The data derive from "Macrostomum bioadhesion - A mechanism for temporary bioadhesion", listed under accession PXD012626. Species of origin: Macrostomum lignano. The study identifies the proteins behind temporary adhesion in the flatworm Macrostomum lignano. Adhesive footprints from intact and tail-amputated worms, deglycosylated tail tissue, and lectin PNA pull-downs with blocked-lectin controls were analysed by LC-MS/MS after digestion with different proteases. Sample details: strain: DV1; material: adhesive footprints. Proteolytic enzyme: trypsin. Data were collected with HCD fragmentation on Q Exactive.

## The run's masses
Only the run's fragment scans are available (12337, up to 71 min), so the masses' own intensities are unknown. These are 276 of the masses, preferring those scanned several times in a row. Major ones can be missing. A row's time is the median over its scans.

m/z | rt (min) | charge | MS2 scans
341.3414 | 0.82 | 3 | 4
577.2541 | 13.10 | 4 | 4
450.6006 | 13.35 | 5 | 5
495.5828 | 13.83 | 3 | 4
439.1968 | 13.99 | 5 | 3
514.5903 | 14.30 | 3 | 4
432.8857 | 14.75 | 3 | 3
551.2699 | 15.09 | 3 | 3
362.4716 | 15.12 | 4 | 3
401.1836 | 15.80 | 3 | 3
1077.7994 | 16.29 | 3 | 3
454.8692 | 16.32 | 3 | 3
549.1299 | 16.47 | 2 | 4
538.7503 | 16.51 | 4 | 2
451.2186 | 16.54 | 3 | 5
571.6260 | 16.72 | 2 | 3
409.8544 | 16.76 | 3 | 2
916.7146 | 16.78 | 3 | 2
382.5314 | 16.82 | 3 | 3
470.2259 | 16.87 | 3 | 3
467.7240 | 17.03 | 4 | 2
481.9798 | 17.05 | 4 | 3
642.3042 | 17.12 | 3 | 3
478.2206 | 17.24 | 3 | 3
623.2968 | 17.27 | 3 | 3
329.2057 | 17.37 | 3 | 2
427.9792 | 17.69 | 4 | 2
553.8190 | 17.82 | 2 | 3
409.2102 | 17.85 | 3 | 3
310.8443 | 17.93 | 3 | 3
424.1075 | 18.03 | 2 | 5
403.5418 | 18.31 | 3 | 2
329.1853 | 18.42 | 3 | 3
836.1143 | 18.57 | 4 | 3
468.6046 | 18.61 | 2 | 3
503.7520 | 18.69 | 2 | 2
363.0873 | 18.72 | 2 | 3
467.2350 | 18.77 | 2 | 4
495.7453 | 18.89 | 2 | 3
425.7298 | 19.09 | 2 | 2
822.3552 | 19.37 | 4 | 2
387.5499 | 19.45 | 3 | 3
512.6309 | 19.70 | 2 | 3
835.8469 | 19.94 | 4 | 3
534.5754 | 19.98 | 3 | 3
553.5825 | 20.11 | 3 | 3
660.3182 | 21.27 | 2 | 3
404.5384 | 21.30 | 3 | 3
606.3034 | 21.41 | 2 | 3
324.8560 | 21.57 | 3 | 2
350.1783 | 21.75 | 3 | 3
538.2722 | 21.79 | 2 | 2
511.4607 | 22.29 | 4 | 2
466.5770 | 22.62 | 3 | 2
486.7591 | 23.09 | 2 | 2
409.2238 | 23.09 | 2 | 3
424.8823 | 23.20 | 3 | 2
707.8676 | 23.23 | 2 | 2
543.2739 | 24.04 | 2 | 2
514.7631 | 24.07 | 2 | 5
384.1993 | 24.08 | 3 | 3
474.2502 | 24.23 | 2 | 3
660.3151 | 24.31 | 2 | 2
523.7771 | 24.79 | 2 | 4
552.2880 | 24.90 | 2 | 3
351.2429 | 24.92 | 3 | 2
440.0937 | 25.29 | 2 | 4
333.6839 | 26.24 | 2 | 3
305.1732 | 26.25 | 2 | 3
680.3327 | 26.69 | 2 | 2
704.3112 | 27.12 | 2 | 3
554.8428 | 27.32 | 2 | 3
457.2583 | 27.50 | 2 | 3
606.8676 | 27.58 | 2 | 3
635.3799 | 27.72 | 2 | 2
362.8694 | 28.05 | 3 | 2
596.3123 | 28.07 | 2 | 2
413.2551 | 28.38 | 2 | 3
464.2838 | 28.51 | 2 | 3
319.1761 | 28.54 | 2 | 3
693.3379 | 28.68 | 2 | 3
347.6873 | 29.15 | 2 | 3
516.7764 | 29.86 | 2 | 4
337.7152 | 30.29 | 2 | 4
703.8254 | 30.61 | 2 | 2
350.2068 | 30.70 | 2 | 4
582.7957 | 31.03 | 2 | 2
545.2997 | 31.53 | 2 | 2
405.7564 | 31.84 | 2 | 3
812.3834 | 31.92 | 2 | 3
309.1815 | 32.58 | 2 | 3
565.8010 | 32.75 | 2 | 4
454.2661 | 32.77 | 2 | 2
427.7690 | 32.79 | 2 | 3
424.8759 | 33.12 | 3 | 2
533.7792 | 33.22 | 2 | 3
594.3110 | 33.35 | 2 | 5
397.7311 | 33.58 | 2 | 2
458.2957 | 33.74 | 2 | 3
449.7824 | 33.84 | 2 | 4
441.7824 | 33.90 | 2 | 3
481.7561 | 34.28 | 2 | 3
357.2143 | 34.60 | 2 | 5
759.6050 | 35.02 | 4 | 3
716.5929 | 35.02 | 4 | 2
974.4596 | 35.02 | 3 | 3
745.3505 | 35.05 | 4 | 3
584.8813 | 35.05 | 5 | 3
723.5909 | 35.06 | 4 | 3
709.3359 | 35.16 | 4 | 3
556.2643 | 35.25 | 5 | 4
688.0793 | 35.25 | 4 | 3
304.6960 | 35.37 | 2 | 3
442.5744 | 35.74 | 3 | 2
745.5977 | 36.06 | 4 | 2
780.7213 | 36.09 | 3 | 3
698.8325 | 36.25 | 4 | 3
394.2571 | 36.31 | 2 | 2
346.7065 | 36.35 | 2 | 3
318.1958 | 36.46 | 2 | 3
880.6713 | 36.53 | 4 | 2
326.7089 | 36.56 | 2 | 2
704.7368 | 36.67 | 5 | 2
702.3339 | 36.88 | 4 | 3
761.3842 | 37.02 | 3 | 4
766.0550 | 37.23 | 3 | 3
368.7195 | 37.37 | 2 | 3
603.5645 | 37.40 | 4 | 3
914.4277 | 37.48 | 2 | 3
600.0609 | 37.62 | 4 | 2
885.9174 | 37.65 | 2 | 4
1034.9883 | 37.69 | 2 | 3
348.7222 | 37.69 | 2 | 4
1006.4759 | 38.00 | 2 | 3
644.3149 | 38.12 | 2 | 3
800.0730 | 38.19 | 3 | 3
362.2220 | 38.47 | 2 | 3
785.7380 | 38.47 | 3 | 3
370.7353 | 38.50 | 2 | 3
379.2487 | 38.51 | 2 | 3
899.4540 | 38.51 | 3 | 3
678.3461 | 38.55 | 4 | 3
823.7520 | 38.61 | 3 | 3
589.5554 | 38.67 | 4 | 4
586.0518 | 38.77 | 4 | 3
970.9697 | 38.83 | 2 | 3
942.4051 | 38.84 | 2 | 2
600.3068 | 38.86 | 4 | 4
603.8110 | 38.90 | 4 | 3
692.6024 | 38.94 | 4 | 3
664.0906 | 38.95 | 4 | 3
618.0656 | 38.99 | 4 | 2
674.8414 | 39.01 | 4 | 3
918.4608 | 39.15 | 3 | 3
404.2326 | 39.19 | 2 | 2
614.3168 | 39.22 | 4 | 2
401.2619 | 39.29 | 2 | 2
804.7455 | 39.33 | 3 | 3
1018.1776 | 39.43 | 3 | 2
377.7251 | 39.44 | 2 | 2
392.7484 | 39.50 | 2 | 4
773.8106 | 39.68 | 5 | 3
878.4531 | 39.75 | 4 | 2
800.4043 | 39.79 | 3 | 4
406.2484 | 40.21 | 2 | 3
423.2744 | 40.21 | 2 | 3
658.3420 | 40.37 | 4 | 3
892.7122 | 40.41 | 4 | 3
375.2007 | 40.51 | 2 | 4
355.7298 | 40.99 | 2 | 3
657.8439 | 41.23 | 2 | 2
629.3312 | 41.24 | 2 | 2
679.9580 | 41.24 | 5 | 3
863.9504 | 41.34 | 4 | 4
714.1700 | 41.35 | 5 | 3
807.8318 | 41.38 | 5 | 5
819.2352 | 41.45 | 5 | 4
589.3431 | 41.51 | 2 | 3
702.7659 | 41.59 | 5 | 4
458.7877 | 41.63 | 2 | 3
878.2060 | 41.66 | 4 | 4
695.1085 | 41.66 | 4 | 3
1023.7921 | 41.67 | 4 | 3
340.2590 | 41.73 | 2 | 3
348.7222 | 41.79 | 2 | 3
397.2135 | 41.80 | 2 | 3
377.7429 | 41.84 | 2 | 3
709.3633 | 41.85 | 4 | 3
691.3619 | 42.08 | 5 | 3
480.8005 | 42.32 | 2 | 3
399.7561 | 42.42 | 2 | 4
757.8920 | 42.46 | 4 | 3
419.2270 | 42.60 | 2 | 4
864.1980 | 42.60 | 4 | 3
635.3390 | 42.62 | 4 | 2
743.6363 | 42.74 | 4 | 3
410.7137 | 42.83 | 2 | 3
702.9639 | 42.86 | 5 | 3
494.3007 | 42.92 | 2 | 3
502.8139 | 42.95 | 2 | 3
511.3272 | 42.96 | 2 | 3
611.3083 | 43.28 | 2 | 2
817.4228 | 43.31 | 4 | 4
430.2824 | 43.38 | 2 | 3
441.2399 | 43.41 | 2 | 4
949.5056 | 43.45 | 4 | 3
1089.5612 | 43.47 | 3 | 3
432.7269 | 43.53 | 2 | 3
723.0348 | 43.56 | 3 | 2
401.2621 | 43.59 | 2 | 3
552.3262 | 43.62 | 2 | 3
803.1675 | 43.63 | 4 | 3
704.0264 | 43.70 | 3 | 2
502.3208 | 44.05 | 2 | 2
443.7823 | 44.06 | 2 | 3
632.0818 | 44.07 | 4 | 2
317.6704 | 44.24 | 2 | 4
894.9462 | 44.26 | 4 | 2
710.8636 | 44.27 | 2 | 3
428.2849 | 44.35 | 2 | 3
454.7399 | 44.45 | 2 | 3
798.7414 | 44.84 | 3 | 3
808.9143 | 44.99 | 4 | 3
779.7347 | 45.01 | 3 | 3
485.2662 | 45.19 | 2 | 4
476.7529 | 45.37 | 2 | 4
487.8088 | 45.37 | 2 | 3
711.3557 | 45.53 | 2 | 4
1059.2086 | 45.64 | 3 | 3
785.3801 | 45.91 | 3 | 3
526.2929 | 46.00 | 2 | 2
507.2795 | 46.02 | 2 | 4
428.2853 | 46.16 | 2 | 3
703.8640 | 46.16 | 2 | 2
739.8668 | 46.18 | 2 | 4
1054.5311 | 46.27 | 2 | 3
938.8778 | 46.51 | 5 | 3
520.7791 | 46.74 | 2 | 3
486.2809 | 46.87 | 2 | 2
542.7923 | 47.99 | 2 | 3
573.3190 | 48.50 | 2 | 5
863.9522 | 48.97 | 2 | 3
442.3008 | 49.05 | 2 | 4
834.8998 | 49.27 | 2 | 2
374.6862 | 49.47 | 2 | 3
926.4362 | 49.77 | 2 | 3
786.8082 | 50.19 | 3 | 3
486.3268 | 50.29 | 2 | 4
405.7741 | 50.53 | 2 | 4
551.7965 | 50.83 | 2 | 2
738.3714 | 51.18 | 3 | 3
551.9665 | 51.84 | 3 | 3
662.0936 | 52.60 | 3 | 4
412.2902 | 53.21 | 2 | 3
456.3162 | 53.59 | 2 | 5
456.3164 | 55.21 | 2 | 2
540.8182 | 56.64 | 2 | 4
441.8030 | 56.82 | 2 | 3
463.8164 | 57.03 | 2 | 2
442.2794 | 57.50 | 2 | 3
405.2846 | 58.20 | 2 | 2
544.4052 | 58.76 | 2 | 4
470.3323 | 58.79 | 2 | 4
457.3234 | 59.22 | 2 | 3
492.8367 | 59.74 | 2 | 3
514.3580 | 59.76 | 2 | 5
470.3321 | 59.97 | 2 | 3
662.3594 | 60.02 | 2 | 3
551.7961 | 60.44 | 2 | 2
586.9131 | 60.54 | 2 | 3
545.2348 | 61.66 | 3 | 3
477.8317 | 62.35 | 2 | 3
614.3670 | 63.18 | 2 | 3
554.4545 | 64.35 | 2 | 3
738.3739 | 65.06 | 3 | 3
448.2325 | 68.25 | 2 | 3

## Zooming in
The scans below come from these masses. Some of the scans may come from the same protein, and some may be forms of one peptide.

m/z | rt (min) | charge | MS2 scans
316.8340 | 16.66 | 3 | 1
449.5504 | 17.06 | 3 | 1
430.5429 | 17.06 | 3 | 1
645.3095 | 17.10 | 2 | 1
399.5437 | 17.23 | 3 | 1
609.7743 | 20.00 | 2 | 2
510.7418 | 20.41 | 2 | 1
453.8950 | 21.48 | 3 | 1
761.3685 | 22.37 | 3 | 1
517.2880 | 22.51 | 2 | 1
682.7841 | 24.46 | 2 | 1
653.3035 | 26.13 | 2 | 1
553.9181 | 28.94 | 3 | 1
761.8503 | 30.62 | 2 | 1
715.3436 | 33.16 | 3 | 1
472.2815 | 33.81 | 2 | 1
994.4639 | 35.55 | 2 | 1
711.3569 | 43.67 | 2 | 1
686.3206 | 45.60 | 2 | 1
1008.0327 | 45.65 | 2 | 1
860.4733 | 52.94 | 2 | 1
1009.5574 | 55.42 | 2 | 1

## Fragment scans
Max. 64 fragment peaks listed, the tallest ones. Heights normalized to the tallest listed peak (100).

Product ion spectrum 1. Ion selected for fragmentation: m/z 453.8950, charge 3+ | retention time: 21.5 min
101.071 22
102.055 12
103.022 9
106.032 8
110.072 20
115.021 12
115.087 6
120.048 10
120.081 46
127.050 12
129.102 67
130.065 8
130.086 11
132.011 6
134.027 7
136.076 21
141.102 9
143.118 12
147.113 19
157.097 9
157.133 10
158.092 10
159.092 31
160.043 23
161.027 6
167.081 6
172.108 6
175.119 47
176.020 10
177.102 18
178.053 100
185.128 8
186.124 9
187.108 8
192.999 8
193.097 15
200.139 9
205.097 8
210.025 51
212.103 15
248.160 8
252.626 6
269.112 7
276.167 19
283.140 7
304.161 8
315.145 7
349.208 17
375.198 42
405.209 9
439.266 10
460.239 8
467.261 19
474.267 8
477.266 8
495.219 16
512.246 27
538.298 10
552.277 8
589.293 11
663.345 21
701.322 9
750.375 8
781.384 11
What each peak is: y1-H2O = 129.102 | W immonium = 159.092 | b5 = 512.246 | Q immonium = 101.071 | y5 = 663.345 | y1 = 147.113 | y3 = 349.208 | b5-NH3 = 495.219 | y1-NH3 = 130.086 | y4-NH3 = 460.239 | y6 = 750.375 | y2 = 248.160 | y4 = 477.266 | b3-H2O = 283.140
Candidates:
- DGKPNPSWQTTK at M+1, probability 0.99

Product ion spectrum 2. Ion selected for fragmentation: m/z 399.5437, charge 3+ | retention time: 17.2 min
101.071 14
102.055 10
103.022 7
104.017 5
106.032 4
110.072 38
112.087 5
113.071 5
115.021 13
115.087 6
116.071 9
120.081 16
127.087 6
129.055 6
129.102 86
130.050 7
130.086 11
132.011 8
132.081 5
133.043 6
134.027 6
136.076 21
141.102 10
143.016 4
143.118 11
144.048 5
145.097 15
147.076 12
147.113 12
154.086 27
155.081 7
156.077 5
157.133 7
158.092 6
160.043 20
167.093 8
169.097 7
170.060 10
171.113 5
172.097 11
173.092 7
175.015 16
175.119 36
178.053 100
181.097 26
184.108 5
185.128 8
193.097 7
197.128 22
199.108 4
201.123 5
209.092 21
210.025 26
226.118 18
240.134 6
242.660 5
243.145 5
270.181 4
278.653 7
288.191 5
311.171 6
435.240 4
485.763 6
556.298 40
What each peak is: y4 = 556.298 | H immonium = 110.072 | y1 = 175.119 | b2-H2O = 209.092 | F immonium = 120.081 | a1 = 102.055 | y4^2 = 278.653 | y1-NH3 = 158.092 | y8^2 = 485.763 | R-NH3 immonium = 112.087 | a2 = 199.108 | y7^2 = 435.240
Candidates:
- EPTANKPFHR, probability 0.90

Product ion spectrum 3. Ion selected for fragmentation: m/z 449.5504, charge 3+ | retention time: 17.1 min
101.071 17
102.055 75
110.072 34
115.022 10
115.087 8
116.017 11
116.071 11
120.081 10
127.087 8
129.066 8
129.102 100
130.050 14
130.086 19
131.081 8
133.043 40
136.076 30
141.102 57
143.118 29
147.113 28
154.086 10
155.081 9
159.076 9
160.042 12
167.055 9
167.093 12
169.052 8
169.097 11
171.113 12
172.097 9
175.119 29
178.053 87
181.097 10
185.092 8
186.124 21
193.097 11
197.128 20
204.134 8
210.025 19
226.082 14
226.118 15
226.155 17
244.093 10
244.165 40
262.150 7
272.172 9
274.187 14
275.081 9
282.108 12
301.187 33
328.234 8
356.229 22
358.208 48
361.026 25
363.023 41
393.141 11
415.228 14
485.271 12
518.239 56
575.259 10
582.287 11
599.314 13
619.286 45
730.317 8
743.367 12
What each peak is: y1-H2O = 129.102 | E immonium = 102.055 | y5 = 518.239 | y4 = 358.208 | y6 = 619.286 | y2 = 244.165 | C(cam) immonium = 133.043 | y3 = 301.187 | y1 = 147.113 | b3 = 356.229 | b1 = 186.124 | y1-NH3 = 130.086 | y2-H2O = 226.155 | b2-NH3 = 226.118 | b5 = 599.314 | b4 = 485.271 | b5-NH3 = 582.287 | C[+57.0215]GG internal = 275.081 | a3 = 328.234 | y7-H2O = 730.317
Candidates:
- [+57.0215]-KGIENETC[+57.0215]GGPK, probability 0.70
- K[+57.0215]GIENETC[+57.0215]GGPK, probability 0.05
- another sequence or form, probability 0.25

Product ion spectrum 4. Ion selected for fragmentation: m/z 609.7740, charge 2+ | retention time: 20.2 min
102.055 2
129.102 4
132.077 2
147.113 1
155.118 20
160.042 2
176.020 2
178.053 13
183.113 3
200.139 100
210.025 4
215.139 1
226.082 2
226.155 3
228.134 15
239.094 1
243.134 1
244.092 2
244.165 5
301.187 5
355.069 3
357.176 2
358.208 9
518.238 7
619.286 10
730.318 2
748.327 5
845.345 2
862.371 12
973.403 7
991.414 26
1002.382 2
What each peak is: a2 = 200.139 | y9 = 991.414 | b2 = 228.134 | y8 = 862.371 | y6 = 619.286 | y4 = 358.208 | y5 = 518.238 | y9-H2O = 973.403 | y3 = 301.187 | y2 = 244.165 | y7 = 748.327 | y1-H2O = 129.102 | y2-H2O = 226.155 | EN internal = 244.092 | y7-H2O = 730.318 | E immonium = 102.055 | y8-NH3 = 845.345 | EN-H2O internal = 226.082 | b3 = 357.176 | IE-CO internal = 215.139 | y1 = 147.113 | IE internal = 243.134
Candidates:
- [+57.0215]-GIENETC[+57.0215]GGPK, probability 0.65
- another sequence or form, probability 0.35

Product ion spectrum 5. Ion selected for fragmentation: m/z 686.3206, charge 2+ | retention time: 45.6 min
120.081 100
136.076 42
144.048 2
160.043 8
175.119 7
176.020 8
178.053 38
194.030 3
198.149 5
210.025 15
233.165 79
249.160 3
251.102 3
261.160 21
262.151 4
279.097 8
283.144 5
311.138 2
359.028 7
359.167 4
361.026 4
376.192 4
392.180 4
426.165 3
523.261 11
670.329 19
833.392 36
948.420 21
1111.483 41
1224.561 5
What each peak is: F immonium = 120.081 | a2 = 233.165 | Y immonium = 136.076 | y8 = 1111.483 | y6 = 833.392 | b2 = 261.160 | y7 = 948.420 | y5 = 670.329 | y4 = 523.261 | YD internal = 279.097 | y1 = 175.119 | y9 = 1224.561 | YF-CO internal = 283.144 | y3 = 376.192 | y2 = 262.151 | y3-NH3 = 359.167 | LYD internal = 392.180 | DYF internal = 426.165 | YD-CO internal = 251.102 | YF internal = 311.138
Candidates:
- FLYDYFFNSR, probability 0.99

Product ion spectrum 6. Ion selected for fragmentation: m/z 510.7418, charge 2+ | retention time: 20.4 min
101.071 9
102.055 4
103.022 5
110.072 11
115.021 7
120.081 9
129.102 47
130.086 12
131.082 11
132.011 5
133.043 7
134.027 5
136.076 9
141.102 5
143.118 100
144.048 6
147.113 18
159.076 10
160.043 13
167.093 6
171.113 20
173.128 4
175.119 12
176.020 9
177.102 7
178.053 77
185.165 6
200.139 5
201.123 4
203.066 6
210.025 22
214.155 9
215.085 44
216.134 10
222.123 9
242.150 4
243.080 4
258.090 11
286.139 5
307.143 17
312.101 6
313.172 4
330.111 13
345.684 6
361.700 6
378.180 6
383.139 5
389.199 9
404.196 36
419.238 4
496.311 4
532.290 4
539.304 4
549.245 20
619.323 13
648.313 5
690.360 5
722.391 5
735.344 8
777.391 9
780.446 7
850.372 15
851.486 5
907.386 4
What each peak is: a2 = 143.118 | y1-H2O = 129.102 | y5 = 549.245 | b2 = 171.113 | y1 = 147.113 | y2 = 307.143 | y8 = 850.372 | y1-NH3 = 130.086 | y7 = 735.344 | C(cam) immonium = 133.043 | y3 = 378.180 | b3 = 286.139 | y6 = 648.313
Candidates:
- GIDSVGNAC[+57.0215]K, probability 0.98

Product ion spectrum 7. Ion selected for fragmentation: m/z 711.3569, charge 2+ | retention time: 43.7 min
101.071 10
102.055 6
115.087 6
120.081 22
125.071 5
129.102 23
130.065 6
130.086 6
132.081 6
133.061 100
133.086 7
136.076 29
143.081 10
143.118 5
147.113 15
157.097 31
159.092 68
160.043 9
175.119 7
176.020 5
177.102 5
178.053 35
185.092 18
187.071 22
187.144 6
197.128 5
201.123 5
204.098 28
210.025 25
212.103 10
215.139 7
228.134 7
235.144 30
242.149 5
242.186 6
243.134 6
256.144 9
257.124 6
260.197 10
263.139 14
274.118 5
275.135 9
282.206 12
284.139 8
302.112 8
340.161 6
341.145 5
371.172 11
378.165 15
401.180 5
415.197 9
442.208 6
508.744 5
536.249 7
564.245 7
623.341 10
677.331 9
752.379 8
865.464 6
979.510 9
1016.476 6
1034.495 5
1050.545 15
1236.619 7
What each peak is: W immonium = 159.092 | a2 = 157.097 | y1-H2O = 129.102 | F immonium = 120.081 | b2 = 185.092 | y9 = 1050.545 | y1 = 147.113 | b3 = 371.172 | y2 = 260.197 | y5 = 623.341 | y8 = 979.510 | y6 = 752.379 | y10 = 1236.619 | y7 = 865.464 | y2-H2O = 242.186 | b4 = 442.208 | E immonium = 102.055 | y1-NH3 = 130.086
Candidates:
- SPWANLESFELK at M+1, probability 0.99

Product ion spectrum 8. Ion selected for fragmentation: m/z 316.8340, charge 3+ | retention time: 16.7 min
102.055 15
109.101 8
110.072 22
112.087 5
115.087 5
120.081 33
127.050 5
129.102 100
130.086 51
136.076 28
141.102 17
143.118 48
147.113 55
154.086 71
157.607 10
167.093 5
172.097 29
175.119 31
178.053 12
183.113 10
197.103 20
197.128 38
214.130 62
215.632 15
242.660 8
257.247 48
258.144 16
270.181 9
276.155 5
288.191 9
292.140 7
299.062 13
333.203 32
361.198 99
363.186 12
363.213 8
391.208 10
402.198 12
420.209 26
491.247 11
What each peak is: y1-H2O = 129.102 | b3 = 361.198 | b2 = 214.130 | y1 = 147.113 | y1-NH3 = 130.086 | F immonium = 120.081 | a3 = 333.203 | b3-H2O^2 = 172.097 | y4 = 420.209 | b2-NH3 = 197.103 | y2-H2O = 258.144 | E immonium = 102.055 | y4-H2O = 402.198 | y3 = 363.186 | y5 = 491.247 | y2 = 276.155 | R-NH3 immonium = 112.087
Candidates:
- GRFPAGSEK, probability 0.99

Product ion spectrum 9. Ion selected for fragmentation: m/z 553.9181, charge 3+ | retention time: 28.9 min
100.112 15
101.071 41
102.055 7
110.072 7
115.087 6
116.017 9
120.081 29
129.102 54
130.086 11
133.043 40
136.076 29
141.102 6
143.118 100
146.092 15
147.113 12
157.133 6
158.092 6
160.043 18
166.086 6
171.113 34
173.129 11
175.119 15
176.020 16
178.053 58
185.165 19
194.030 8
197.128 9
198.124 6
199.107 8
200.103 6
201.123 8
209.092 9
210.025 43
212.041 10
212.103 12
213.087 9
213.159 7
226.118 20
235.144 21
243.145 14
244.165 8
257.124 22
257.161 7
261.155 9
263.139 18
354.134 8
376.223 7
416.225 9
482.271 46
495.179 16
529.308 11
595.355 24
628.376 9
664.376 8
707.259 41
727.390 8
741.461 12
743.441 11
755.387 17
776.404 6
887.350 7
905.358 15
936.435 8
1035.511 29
What each peak is: b4 = 482.271 | y5 = 707.259 | C(cam) immonium = 133.043 | b5 = 595.355 | b6 = 755.387 | y3 = 495.179 | y1 = 175.119 | y7 = 905.358 | a6 = 727.390 | y5^2 = 354.134 | y7-H2O = 887.350 | y1-NH3 = 158.092
Candidates:
- RLPDLC[+57.0215]PTPDC[+57.0215]C[+57.0215]R, probability 0.95

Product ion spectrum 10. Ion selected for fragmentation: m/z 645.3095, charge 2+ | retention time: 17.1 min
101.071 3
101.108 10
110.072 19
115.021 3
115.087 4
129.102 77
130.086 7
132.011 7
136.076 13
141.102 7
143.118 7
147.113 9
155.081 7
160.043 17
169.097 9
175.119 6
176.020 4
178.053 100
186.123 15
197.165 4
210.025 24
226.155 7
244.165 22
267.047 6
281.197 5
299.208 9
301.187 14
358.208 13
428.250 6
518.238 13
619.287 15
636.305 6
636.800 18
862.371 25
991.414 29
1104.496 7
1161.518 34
What each peak is: y1-H2O = 129.102 | y11 = 1161.518 | y9 = 991.414 | y8 = 862.371 | y2 = 244.165 | prec-NH3^2 = 636.800 | b2 = 186.123 | y6 = 619.287 | y3 = 301.187 | y5 = 518.238 | y4 = 358.208 | a1 = 101.108 | b2-NH3 = 169.097 | y1 = 147.113 | b3 = 299.208 | y2-H2O = 226.155 | y1-NH3 = 130.086 | GP internal = 155.081 | y10 = 1104.496 | b4 = 428.250 | prec-H2O^2 = 636.305 | b3-H2O = 281.197
Candidates:
- KGIENETC[+57.0215]GGPK, probability 0.99

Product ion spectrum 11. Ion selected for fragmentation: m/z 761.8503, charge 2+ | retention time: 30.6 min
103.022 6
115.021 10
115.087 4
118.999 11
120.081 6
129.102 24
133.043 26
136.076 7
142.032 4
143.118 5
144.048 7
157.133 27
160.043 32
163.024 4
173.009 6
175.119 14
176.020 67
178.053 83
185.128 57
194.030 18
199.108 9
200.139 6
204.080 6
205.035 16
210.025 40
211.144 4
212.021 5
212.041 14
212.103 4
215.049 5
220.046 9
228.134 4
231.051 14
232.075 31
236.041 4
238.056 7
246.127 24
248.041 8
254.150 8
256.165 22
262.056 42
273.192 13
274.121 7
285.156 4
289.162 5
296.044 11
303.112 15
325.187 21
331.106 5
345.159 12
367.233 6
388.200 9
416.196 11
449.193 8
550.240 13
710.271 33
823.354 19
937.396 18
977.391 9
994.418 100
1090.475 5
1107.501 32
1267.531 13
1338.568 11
What each peak is: y8 = 994.418 | b2 = 185.128 | y5 = 710.271 | y9 = 1107.501 | a2 = 157.133 | C(cam) immonium = 133.043 | b3 = 256.165 | y6 = 823.354 | y7 = 937.396 | AAC[+57.0215] internal = 303.112 | y1 = 175.119 | y4 = 550.240 | y10 = 1267.531 | AC[+57.0215]I internal = 345.159 | y11 = 1338.568 | b4 = 416.196 | y8-NH3 = 977.391 | a4 = 388.200 | y3 = 449.193 | y2 = 289.162 | y9-NH3 = 1090.475 | IGN internal = 285.156
Candidates:
- LAAC[+57.0215]IGNLC[+57.0215]TC[+57.0215]NR, probability 0.99

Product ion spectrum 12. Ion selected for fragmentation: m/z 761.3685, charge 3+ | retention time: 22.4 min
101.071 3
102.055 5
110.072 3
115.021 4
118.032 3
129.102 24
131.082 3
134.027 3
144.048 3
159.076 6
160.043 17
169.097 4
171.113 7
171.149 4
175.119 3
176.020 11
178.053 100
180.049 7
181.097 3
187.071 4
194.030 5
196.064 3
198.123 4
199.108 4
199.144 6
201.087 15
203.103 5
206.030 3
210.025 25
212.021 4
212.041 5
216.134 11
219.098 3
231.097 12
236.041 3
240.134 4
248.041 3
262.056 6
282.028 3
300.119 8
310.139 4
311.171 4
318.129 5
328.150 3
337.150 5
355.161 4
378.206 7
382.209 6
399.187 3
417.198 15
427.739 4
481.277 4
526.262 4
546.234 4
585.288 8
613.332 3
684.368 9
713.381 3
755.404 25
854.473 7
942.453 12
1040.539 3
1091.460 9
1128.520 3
What each peak is: b9 = 755.404 | y2-H2O = 201.087 | y4 = 417.198 | y10 = 942.453 | b8 = 684.368 | y6 = 585.288 | b10 = 854.473 | b9^2 = 378.206 | b2 = 159.076 | PAAAA internal = 382.209 | E immonium = 102.055 | PAAAAV internal = 481.277 | PAA internal = 240.134 | PAAA internal = 311.171 | b10^2 = 427.739 | PTE-H2O internal = 310.139 | b12 = 1040.539 | PTE internal = 328.150 | y4-H2O = 399.187 | y2 = 219.098 | a2 = 131.082 | b7 = 613.332 | y7 = 713.381 | y12 = 1128.520
Candidates:
- SASKPAAAAVADNGEGGDKPAPTEA, probability 0.99

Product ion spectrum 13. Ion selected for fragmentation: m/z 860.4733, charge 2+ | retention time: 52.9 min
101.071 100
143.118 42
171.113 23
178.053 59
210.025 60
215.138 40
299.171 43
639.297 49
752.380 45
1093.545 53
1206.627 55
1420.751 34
What each peak is: Q immonium = 101.071 | y10 = 1206.627 | y9 = 1093.545 | y5 = 639.297 | y6 = 752.380 | b3 = 299.171 | a2 = 143.118 | TL internal = 215.138 | y12 = 1420.751 | b2 = 171.113
Candidates:
- VAQTLLNNILDEFTK at M+1, probability 0.90

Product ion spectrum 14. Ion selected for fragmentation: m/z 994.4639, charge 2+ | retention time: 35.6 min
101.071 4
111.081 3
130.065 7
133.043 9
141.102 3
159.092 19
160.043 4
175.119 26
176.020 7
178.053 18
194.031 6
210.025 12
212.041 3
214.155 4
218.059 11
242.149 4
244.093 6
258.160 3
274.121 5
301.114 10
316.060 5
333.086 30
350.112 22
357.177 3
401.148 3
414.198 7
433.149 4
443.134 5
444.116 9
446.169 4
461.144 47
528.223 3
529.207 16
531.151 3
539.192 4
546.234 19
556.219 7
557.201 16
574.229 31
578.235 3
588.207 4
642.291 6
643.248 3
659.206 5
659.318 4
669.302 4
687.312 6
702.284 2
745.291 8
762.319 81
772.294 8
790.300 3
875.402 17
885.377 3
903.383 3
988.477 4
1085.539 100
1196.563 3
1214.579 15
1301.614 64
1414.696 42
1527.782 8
What each peak is: y9 = 1085.539 | y6 = 762.319 | y11 = 1301.614 | b4 = 461.144 | y12 = 1414.696 | b5 = 574.229 | b3 = 333.086 | y1 = 175.119 | a5 = 546.234 | y7 = 875.402 | b5-NH3 = 557.201 | y10 = 1214.579 | b2 = 218.059 | GDQ internal = 301.114 | a1 = 133.043 | b4-NH3 = 444.116 | y6-NH3 = 745.291 | y13 = 1527.782 | b5-H2O = 556.219 | GDQI internal = 414.198 | b6 = 687.312 | DQ internal = 244.093 | b4-H2O = 443.134 | QI internal = 242.149 | Q immonium = 101.071 | a6 = 659.318 | QI-CO internal = 214.155 | y8 = 988.477 | b6-H2O = 669.302 | y3-NH3 = 433.149 | PSQC[+57.0215]D internal = 588.207 | y10-H2O = 1196.563 | b8-H2O = 885.377 | b8 = 903.383 | DQI internal = 357.177 | y4 = 578.235
Candidates:
- C[+57.0215]GDQIISEPILPSQC[+57.0215]DR, probability 0.99

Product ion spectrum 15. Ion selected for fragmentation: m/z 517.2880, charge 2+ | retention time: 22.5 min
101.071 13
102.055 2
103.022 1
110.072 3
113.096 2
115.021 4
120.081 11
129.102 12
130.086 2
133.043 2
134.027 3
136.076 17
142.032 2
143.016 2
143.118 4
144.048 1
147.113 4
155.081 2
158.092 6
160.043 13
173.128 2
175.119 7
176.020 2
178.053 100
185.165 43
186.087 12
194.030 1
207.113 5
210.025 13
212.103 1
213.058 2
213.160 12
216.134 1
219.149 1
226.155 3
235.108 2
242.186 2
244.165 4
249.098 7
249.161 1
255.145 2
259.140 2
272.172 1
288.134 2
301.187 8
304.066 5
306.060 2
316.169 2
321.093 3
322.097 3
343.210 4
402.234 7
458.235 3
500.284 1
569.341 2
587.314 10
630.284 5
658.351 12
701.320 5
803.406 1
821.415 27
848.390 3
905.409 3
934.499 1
What each peak is: a2 = 185.165 | y8 = 821.415 | Y immonium = 136.076 | Q immonium = 101.071 | y7 = 658.351 | b2 = 213.160 | y1-H2O = 129.102 | y6 = 587.314 | y3 = 301.187 | y4 = 402.234 | y2 = 244.165 | y1 = 147.113 | y2-H2O = 226.155 | y1-NH3 = 130.086 | y8-H2O = 803.406 | y9 = 934.499
Candidates:
- VIYAGQTGPK, probability 0.99

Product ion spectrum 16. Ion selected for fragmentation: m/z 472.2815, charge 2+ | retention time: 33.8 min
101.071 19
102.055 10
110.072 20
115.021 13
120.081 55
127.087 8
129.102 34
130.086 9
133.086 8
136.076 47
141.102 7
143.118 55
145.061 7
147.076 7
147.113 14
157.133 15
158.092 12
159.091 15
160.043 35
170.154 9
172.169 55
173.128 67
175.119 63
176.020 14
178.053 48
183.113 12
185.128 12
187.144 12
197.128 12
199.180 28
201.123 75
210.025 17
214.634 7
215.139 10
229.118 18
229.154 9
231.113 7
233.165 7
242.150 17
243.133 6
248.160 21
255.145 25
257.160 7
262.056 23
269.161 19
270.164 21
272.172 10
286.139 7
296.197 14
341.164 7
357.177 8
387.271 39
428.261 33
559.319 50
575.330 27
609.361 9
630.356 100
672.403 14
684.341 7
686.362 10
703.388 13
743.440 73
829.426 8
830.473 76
What each peak is: y6 = 630.356 | y8 = 830.473 | b2 = 201.123 | y7 = 743.440 | a2 = 173.128 | y1 = 175.119 | y5 = 559.319 | y3 = 387.271 | IAG internal = 242.150 | b3-H2O = 296.197 | b2-H2O = 183.113 | y1-NH3 = 158.092 | IAGD internal = 357.177 | y2-NH3 = 257.160 | GDL internal = 286.139
Candidates:
- ISIAGDLVR, probability 0.99

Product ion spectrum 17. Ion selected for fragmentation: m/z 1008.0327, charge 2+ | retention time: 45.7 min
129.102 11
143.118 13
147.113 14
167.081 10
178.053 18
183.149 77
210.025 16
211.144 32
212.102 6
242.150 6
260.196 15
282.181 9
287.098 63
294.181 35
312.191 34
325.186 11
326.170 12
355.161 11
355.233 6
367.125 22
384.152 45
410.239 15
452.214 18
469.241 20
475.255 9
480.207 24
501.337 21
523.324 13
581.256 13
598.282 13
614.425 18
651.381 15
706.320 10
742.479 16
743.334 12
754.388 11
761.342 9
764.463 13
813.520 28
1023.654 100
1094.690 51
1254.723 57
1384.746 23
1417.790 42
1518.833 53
What each peak is: y9 = 1023.654 | PI-CO internal = 183.149 | b3 = 287.098 | y11 = 1254.723 | y13 = 1518.833 | y10 = 1094.690 | b4 = 384.152 | y12 = 1417.790 | PIT-H2O internal = 294.181 | PIT internal = 312.191 | PI internal = 211.144 | y7 = 813.520 | b5-NH3 = 480.207 | b4-NH3 = 367.125 | y4 = 501.337 | y5 = 614.425 | y6 = 742.479 | PLAQLQ internal = 651.381 | y2 = 260.196 | PLAQ internal = 410.239 | y1 = 147.113 | b6-NH3 = 581.256 | PLAQL internal = 523.324 | b6 = 598.282 | b7-H2O = 743.334 | NPI internal = 325.186 | y1-H2O = 129.102 | PITYC[+57.0215]A internal = 706.320 | b7 = 761.342 | APL internal = 282.181 | PITY internal = 475.255 | NP internal = 212.102 | QL internal = 242.150 | LQL internal = 355.233
Candidates:
- GDNPITYC[+57.0215]APLAQLQLLK, probability 0.99

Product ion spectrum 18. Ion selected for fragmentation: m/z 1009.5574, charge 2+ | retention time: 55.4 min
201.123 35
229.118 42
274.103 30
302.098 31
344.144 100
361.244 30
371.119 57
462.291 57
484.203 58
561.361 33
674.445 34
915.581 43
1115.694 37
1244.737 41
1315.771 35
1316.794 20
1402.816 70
What each peak is: b3 = 344.144 | y13 = 1402.816 | b5-H2O = 484.203 | y4 = 462.291 | y8 = 915.581 | b2 = 229.118 | y11 = 1244.737 | y10 = 1115.694 | y12 = 1315.771 | a2 = 201.123 | y6 = 674.445 | y5 = 561.361 | DDA internal = 302.098 | y3 = 361.244 | DAS internal = 274.103
Candidates:
- LDDASLSAESLLQLVTTLK at M+1, probability 0.99

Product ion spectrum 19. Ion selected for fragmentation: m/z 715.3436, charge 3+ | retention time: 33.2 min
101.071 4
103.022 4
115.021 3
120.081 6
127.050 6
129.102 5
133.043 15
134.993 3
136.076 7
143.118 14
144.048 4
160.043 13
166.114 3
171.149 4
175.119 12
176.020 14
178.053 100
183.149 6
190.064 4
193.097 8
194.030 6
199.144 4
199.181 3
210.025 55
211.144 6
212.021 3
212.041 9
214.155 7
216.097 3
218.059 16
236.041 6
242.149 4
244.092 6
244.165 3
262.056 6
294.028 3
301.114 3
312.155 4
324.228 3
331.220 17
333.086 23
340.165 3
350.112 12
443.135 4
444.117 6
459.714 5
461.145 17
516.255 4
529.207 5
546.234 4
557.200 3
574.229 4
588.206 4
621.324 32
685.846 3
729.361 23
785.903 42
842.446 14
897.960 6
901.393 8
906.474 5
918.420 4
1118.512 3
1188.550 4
Compared with scan 14, this peptide measures about 156.10 Da heavier. Recurring here: scan 14's b2, b3, b4, b5 and y1. Shifted by that mass: that scan's y6 to 918.420 (y7 here).
What each peak is: y13^2 = 785.903 | y10^2 = 621.324 | b3 = 333.086 | y12^2 = 729.361 | y2 = 331.220 | b4 = 461.145 | b2 = 218.059 | a1 = 133.043 | y14^2 = 842.446 | y1 = 175.119 | y7-NH3 = 901.393 | QI-CO internal = 214.155 | PI internal = 211.144 | PI-CO internal = 183.149 | DQ internal = 244.092 | y15-NH3^2 = 897.960 | b4-NH3 = 444.117 | y7^2 = 459.714 | y15^2 = 906.474 | Q immonium = 101.071 | a5 = 546.234 | QI internal = 242.149 | y8^2 = 516.255 | PSQC[+57.0215]D internal = 588.206 | a2 = 190.064 | b5 = 574.229 | b4-H2O = 443.135 | y7 = 918.420 | y11^2 = 685.846 | PIL internal = 324.228 | GDQ internal = 301.114 | y2^2 = 166.114 | b5-NH3 = 557.200 | SQ internal = 216.097
Candidates:
- C[+57.0215]GDQIISEPILPSQC[+57.0215]DRR, probability 0.99

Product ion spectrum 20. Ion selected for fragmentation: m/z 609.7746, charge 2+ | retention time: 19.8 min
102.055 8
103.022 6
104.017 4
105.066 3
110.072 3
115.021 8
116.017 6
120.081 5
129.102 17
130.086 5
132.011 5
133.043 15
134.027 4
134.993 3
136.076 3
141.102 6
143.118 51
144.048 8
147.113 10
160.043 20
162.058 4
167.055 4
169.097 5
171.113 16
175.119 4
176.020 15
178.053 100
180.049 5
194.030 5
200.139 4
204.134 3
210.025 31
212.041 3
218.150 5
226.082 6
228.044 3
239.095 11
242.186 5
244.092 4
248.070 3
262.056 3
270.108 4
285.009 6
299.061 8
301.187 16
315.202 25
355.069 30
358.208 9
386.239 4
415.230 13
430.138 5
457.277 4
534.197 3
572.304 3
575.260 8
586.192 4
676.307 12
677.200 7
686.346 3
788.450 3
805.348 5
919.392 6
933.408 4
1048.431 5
What each peak is: none made
Candidates: unidentified

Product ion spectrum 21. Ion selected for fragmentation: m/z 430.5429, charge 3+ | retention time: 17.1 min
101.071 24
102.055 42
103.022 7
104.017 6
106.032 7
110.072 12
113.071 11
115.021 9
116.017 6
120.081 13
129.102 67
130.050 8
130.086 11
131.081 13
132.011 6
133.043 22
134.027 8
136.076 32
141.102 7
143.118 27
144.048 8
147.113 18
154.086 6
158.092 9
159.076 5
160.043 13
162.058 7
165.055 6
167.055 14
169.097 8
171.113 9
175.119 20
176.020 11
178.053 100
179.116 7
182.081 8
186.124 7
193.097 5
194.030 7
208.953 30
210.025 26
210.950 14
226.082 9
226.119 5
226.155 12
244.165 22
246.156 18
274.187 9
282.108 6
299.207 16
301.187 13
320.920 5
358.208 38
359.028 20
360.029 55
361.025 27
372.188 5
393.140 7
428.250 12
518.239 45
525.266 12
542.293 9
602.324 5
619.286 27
Same neutral mass as scan 10, in a different charge state and at about the same time. Recurring here: scan 10's b3, b4, y1, y2, y3, y4, y5 and y6.
What each peak is: y1-H2O = 129.102 | y5 = 518.239 | E immonium = 102.055 | y4 = 358.208 | y6 = 619.286 | C(cam) immonium = 133.043 | y2 = 244.165 | y1 = 147.113 | b3 = 299.207 | y3 = 301.187 | b5-NH3 = 525.266 | y2-H2O = 226.155 | b4 = 428.250 | y1-NH3 = 130.086 | b5 = 542.293 | b2-NH3 = 169.097 | b2 = 186.124 | b3-H2O^2 = 141.102
Candidates:
- KGIENETC[+57.0215]GGPK, probability 0.99

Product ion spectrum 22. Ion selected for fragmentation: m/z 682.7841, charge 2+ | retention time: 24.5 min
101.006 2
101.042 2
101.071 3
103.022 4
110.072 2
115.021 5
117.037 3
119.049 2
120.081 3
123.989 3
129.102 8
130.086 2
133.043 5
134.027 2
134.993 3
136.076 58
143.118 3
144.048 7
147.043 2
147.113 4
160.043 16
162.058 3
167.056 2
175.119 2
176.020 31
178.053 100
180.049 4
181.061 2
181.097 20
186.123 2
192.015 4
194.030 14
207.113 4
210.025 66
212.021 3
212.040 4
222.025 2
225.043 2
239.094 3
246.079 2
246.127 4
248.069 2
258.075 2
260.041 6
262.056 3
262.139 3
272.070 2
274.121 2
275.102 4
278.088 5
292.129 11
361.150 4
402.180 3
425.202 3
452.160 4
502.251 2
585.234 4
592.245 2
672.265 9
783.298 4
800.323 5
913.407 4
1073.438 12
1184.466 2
What each peak is: Y immonium = 136.076 | y8 = 1073.438 | b2 = 292.129 | y5 = 672.265 | y1-H2O = 129.102 | y6 = 800.323 | C(cam) immonium = 133.043 | y7 = 913.407 | b2-NH3 = 275.102 | y6-NH3 = 783.298 | y1 = 147.113 | y4 = 585.234 | b3 = 452.160 | y2 = 262.139 | Q immonium = 101.071 | QC[+57.0215]I internal = 402.180 | y3 = 425.202 | y1-NH3 = 130.086 | y9-H2O^2 = 592.245 | y9-NH3 = 1184.466 | b2-H2O = 274.121
Candidates:
- YQC[+57.0215]IQSC[+57.0215]YDK, probability 0.99

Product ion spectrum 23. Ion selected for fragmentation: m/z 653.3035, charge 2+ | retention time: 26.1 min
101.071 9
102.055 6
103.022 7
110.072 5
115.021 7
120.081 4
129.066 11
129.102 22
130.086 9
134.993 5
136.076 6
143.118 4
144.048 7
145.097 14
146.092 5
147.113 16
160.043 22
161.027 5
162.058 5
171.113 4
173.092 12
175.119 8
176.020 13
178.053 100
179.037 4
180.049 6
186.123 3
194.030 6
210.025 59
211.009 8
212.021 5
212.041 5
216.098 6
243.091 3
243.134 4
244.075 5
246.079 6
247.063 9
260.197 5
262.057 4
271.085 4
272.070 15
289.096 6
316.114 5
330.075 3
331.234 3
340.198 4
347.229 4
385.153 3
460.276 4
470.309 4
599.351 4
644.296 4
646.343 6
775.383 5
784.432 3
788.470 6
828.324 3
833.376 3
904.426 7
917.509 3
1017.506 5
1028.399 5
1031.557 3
What each peak is: y1-H2O = 129.102 | y1 = 147.113 | b2-NH3 = 272.070 | a1 = 101.071 | y1-NH3 = 130.086 | y8 = 904.426 | E immonium = 102.055 | b2 = 289.096 | y6 = 646.343 | y7 = 775.383 | y2 = 260.197 | b9-H2O = 1028.399 | y9 = 1017.506 | b2-H2O = 271.085 | prec-H2O^2 = 644.296 | y4 = 460.276 | b3-NH3 = 385.153 | y3 = 331.234 | b7-H2O = 828.324
Candidates:
- QC[+57.0215]IEEADEAIK, probability 0.99

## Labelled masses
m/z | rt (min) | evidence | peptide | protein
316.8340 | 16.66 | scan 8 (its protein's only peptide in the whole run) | GRFPAGSEK | Hcy-binding domain-containing protein (A0A1I8G173) (rests on one peptide)
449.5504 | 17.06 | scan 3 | [+57.0215]-KGIENETC[+57.0215]GGPK (uncertain) | WSC domain-containing protein (A0A267DYE1), if the peptide is right
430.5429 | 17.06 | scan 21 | KGIENETC[+57.0215]GGPK | WSC domain-containing protein (A0A267DYE1)
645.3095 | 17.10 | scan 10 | KGIENETC[+57.0215]GGPK | WSC domain-containing protein (A0A267DYE1)
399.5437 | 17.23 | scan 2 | EPTANKPFHR | Carboxylesterase type B domain-containing protein (A0A267FF20)
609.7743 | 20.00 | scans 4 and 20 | [+57.0215]-GIENETC[+57.0215]GGPK (uncertain) | WSC domain-containing protein (A0A267DYE1), if the peptide is right
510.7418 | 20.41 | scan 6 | GIDSVGNAC[+57.0215]K | Cubilin (A0A1I8IDT4)
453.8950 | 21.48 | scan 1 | DGKPNPSWQTTK at M+1 | Carboxylesterase type B domain-containing protein (A0A267FF20)
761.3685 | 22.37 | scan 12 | SASKPAAAAVADNGEGGDKPAPTEA | peptidylprolyl isomerase (A0A267GFL2)
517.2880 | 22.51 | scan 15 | VIYAGQTGPK | Cubilin (A0A1I8IDT4)
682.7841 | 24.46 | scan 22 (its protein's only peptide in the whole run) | YQC[+57.0215]IQSC[+57.0215]YDK | C-type lectin domain-containing protein (A0A1I8GNC9) (rests on one peptide)
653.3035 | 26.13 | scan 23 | QC[+57.0215]IEEADEAIK | peptidylprolyl isomerase (A0A267GFL2)
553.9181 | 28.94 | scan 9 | RLPDLC[+57.0215]PTPDC[+57.0215]C[+57.0215]R | IGFBP N-terminal domain-containing protein (A0A1I8GCH1)
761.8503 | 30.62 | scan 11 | LAAC[+57.0215]IGNLC[+57.0215]TC[+57.0215]NR | Cubilin (A0A1I8IDT4)
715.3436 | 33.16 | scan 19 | C[+57.0215]GDQIISEPILPSQC[+57.0215]DRR | WSC domain-containing protein (A0A267DYE1)
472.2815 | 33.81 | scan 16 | ISIAGDLVR | Carboxylesterase type B domain-containing protein (A0A267FF20)
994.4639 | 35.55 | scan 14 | C[+57.0215]GDQIISEPILPSQC[+57.0215]DR | WSC domain-containing protein (A0A267DYE1)
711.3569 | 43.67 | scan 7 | SPWANLESFELK at M+1 | Carboxylesterase type B domain-containing protein (A0A267FF20)
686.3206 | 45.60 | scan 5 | FLYDYFFNSR | Cubilin (A0A1I8IDT4)
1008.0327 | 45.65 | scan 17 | GDNPITYC[+57.0215]APLAQLQLLK | Cubilin (A0A1I8IDT4)
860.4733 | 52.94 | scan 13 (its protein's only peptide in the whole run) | VAQTLLNNILDEFTK at M+1 | Longin-like domain-containing protein (A0A1I8HBW1) (rests on one peptide)
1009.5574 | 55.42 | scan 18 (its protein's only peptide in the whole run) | LDDASLSAESLLQLVTTLK at M+1 | Uncharacterized protein (A0A267GBY4) (rests on one peptide)

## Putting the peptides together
- Scans 1, 2, 7 and 16: 4 peptides of Carboxylesterase type B domain-containing protein (BOX15_Mlig018316g1, A0A267FF20). These scans cover residues 1170-1178, 2756-2767, 3058-3067 and 3223-3234 of its 3558 residues.
- Scans 5, 6, 11, 15 and 17: 5 peptides of Cubilin (A0A1I8IDT4). These scans cover residues 310-319, 682-691, 821-830, 989-1001 and 1314-1331 of its 3553 residues.
- Scans 10, 14, 19 and 21: 3 peptides of WSC domain-containing protein (BOX15_Mlig011934g1, A0A267DYE1). These scans cover residues 94-111 and 214-225 of its 237 residues. Scans 3 and 4 may belong here too.
- Scans 12 and 23: 2 peptides of peptidylprolyl isomerase (BOX15_Mlig019217g1, A0A267GFL2). These scans cover residues 350-360 and 441-465 of its 465 residues.